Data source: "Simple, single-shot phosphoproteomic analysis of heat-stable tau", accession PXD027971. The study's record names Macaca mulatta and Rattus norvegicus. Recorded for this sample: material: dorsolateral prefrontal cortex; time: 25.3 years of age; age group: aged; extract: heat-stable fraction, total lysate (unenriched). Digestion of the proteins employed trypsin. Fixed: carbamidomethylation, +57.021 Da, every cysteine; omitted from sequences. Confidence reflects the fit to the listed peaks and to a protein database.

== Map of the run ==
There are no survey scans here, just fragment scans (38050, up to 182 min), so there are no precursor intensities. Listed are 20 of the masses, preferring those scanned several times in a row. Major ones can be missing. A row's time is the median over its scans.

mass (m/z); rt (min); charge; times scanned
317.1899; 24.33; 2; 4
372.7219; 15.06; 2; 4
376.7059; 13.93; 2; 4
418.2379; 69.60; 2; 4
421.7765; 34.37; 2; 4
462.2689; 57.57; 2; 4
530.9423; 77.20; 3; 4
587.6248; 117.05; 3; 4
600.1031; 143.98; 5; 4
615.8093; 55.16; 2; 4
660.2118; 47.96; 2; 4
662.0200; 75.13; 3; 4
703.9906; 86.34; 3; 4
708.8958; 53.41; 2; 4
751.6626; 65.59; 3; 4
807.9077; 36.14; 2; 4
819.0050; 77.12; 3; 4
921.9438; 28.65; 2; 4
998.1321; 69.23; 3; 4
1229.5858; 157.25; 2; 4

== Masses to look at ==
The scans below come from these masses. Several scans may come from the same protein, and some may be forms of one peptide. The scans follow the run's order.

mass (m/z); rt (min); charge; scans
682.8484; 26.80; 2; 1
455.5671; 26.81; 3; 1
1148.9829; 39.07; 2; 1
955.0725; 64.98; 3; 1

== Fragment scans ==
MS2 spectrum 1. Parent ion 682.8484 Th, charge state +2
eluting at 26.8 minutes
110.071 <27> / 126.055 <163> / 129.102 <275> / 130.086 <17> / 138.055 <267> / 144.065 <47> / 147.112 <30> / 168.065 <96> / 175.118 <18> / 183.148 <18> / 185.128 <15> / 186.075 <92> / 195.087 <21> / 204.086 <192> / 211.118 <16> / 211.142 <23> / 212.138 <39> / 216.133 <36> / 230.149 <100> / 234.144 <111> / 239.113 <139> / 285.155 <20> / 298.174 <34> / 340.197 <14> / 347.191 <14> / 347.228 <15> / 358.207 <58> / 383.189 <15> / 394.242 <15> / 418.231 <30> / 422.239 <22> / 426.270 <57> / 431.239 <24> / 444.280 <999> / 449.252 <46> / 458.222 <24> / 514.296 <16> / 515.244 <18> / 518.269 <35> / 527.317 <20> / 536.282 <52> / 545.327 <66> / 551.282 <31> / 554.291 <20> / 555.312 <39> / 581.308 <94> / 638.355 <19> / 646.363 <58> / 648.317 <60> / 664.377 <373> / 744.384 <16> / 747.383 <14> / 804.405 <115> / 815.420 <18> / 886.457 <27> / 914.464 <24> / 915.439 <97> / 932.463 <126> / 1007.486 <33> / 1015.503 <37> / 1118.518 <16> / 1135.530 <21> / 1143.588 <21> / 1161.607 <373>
Assigned peaks: 147.112: y1 +K; 347.191: y3 +AE; 418.231: y4 +A; 648.317: y6 +TE; 747.383: y7 +V; 804.405: y8 +G; 932.463: y9 +Q; 230.149: b2 +TK; 358.207: b3 +Q; 514.296: b5 +GV; 744.384: b7 +TE; 815.420: b8 +A; 886.457: b9 +A; 1015.503: b10 +E; 129.102: y1-H2O; 130.086: y1-NH3; 915.439: y9-NH3; 458.222: y9-NH3++; 212.138: b2-H2O; 340.197: b3-H2O; 138.055: oxonium HexNAc fragment; 144.065: oxonium HexNAc fragment; 168.065: oxonium HexNAc-2H2O; 186.075: oxonium HexNAc-H2O; 204.086: oxonium HexNAc; 581.308: Y0++; 1161.607: Y0; 285.155: internal QGV
Top hit: TKQGVTEAAEK and O-linked sugar of composition HexNAc1 (+203.079 Da), position not fixed by the fragments (0.90)

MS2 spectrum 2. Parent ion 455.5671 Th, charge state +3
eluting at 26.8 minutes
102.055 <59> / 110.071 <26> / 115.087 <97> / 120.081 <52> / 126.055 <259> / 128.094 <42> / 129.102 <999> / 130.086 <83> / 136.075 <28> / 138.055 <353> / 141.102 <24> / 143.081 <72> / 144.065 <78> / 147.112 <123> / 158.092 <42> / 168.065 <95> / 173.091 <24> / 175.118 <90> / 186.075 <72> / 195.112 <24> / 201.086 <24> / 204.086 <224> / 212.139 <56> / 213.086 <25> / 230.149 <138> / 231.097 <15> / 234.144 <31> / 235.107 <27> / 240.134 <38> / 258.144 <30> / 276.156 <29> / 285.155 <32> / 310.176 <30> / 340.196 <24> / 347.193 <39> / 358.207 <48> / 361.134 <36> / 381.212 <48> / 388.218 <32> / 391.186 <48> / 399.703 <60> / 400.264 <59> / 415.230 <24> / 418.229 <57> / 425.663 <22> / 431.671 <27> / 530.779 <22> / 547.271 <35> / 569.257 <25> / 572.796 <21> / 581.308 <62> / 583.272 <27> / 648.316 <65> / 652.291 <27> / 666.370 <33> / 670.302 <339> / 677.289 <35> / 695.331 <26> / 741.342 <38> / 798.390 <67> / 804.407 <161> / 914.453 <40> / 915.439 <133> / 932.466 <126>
Assigned peaks: 147.112: y1 +K; 276.156: y2 +E; 347.193: y3 +A; 418.229: y4 +A; 547.271: y5 +E; 648.316: y6 +T; 804.407: y8 +GV; 932.466: y9 +Q; 530.779: y10++ +K; 230.149: b2 +TK; 358.207: b3 +Q; 415.230: b4 +G; 129.102: y1-H2O; 130.086: y1-NH3; 258.144: y2-H2O; 914.453: y9-H2O; 915.439: y9-NH3; 212.139: b2-H2O; 340.196: b3-H2O; 798.390: b8-NH3; 399.703: b8-NH3++; 138.055: oxonium HexNAc fragment; 144.065: oxonium HexNAc fragment; 168.065: oxonium HexNAc-2H2O; 186.075: oxonium HexNAc-H2O; 204.086: oxonium HexNAc; 581.308: Y0++; 115.087: internal AA-CO; 143.081: internal AA; 173.091: internal EA-CO; 201.086: internal EA; 213.086: internal TE-H2O; 231.097: internal TE; 285.155: internal QGV; 102.055: imm. E
Top hit: TKQGVTEAAEK with O-linked sugar of composition HexNAc1 (+203.079 Da) (unlocalised) (0.90)

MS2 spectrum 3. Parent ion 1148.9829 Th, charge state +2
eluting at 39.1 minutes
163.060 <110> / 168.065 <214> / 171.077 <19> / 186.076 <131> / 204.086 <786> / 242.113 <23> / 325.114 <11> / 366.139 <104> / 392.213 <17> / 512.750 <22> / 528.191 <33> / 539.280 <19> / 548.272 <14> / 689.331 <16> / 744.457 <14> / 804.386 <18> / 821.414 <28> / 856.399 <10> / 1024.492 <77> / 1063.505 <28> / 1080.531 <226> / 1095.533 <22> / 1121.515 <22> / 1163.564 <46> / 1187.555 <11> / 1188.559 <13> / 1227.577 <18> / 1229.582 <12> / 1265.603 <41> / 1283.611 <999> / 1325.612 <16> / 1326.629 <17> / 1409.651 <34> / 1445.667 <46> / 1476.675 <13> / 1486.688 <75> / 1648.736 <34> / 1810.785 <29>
Assigned peaks: 392.213: y4; 539.280: y5 +F; 821.414: y8 +PAN; 689.331: b7; 804.386: y8-NH3; 171.077: b2-H2O; 242.113: b3-H2O; 168.065: oxonium HexNAc-2H2O; 186.076: oxonium HexNAc-H2O; 204.086: oxonium HexNAc; 366.139: oxonium HexHexNAc; 528.191: oxonium Hex2HexNAc; 1080.531: Y0; 1283.611: Y1; 1486.688: Y2; 1648.736: Y3; 1810.785: Y4
Top hit: STAPAN(HexNAc2Hex5)FSSAK (0.90)

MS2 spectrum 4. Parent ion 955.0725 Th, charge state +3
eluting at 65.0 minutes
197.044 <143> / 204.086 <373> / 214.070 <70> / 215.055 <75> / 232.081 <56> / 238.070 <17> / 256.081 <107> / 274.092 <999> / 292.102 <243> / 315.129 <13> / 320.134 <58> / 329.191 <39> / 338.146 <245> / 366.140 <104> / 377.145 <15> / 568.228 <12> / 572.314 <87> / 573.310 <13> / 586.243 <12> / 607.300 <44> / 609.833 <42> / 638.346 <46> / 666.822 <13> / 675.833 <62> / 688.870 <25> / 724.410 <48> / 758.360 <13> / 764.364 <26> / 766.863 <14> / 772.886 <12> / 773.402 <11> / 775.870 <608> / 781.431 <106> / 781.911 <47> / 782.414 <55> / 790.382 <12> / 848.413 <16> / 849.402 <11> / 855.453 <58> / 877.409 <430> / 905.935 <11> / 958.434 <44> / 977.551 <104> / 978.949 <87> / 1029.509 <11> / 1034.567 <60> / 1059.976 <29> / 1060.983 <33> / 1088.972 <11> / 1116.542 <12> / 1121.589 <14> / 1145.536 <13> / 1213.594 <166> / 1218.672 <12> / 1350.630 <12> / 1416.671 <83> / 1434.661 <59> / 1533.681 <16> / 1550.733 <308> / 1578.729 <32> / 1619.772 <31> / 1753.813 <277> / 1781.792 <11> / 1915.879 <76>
Assigned peaks: 572.314: y5; 855.453: y7 +PW; 1029.509: y9 +SS; 1116.542: y10 +S; 1213.594: y11 +P; 607.300: y11++; 675.833: y12++ +H; 338.146: b3 +AEH; 666.822: y12-H2O++; 320.134: b3-H2O; 204.086: oxonium HexNAc; 274.092: oxonium NeuAc-H2O; 292.102: oxonium NeuAc; 366.140: oxonium HexHexNAc; 775.870: Y0++; 877.409: Y1++; 1550.733: Y0; 1753.813: Y1
Top hit: AEHPSSSPWPSVNR + O-linked sugar of composition HexNAc2Hex2NeuAc2 (+1312.455 Da) (site open) (0.90)

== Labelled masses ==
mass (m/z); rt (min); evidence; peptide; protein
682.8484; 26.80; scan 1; TKQGVTEAAEK with O-linked sugar of composition HexNAc1 (+203.079 Da) (unlocalised); Beta-synuclein (A0A8J8Y699) (or a close relative)
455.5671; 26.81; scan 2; TKQGVTEAAEK and O-linked sugar of composition HexNAc1 (+203.079 Da), position not fixed by the fragments; Beta-synuclein (A0A8J8Y699) (or a close relative)
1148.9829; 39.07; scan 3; STAPAN(HexNAc2Hex5)FSSAK; CD47
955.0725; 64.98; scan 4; AEHPSSSPWPSVNR with O-linked sugar of composition HexNAc2Hex2NeuAc2 (+1312.455 Da) (unlocalised); NCAN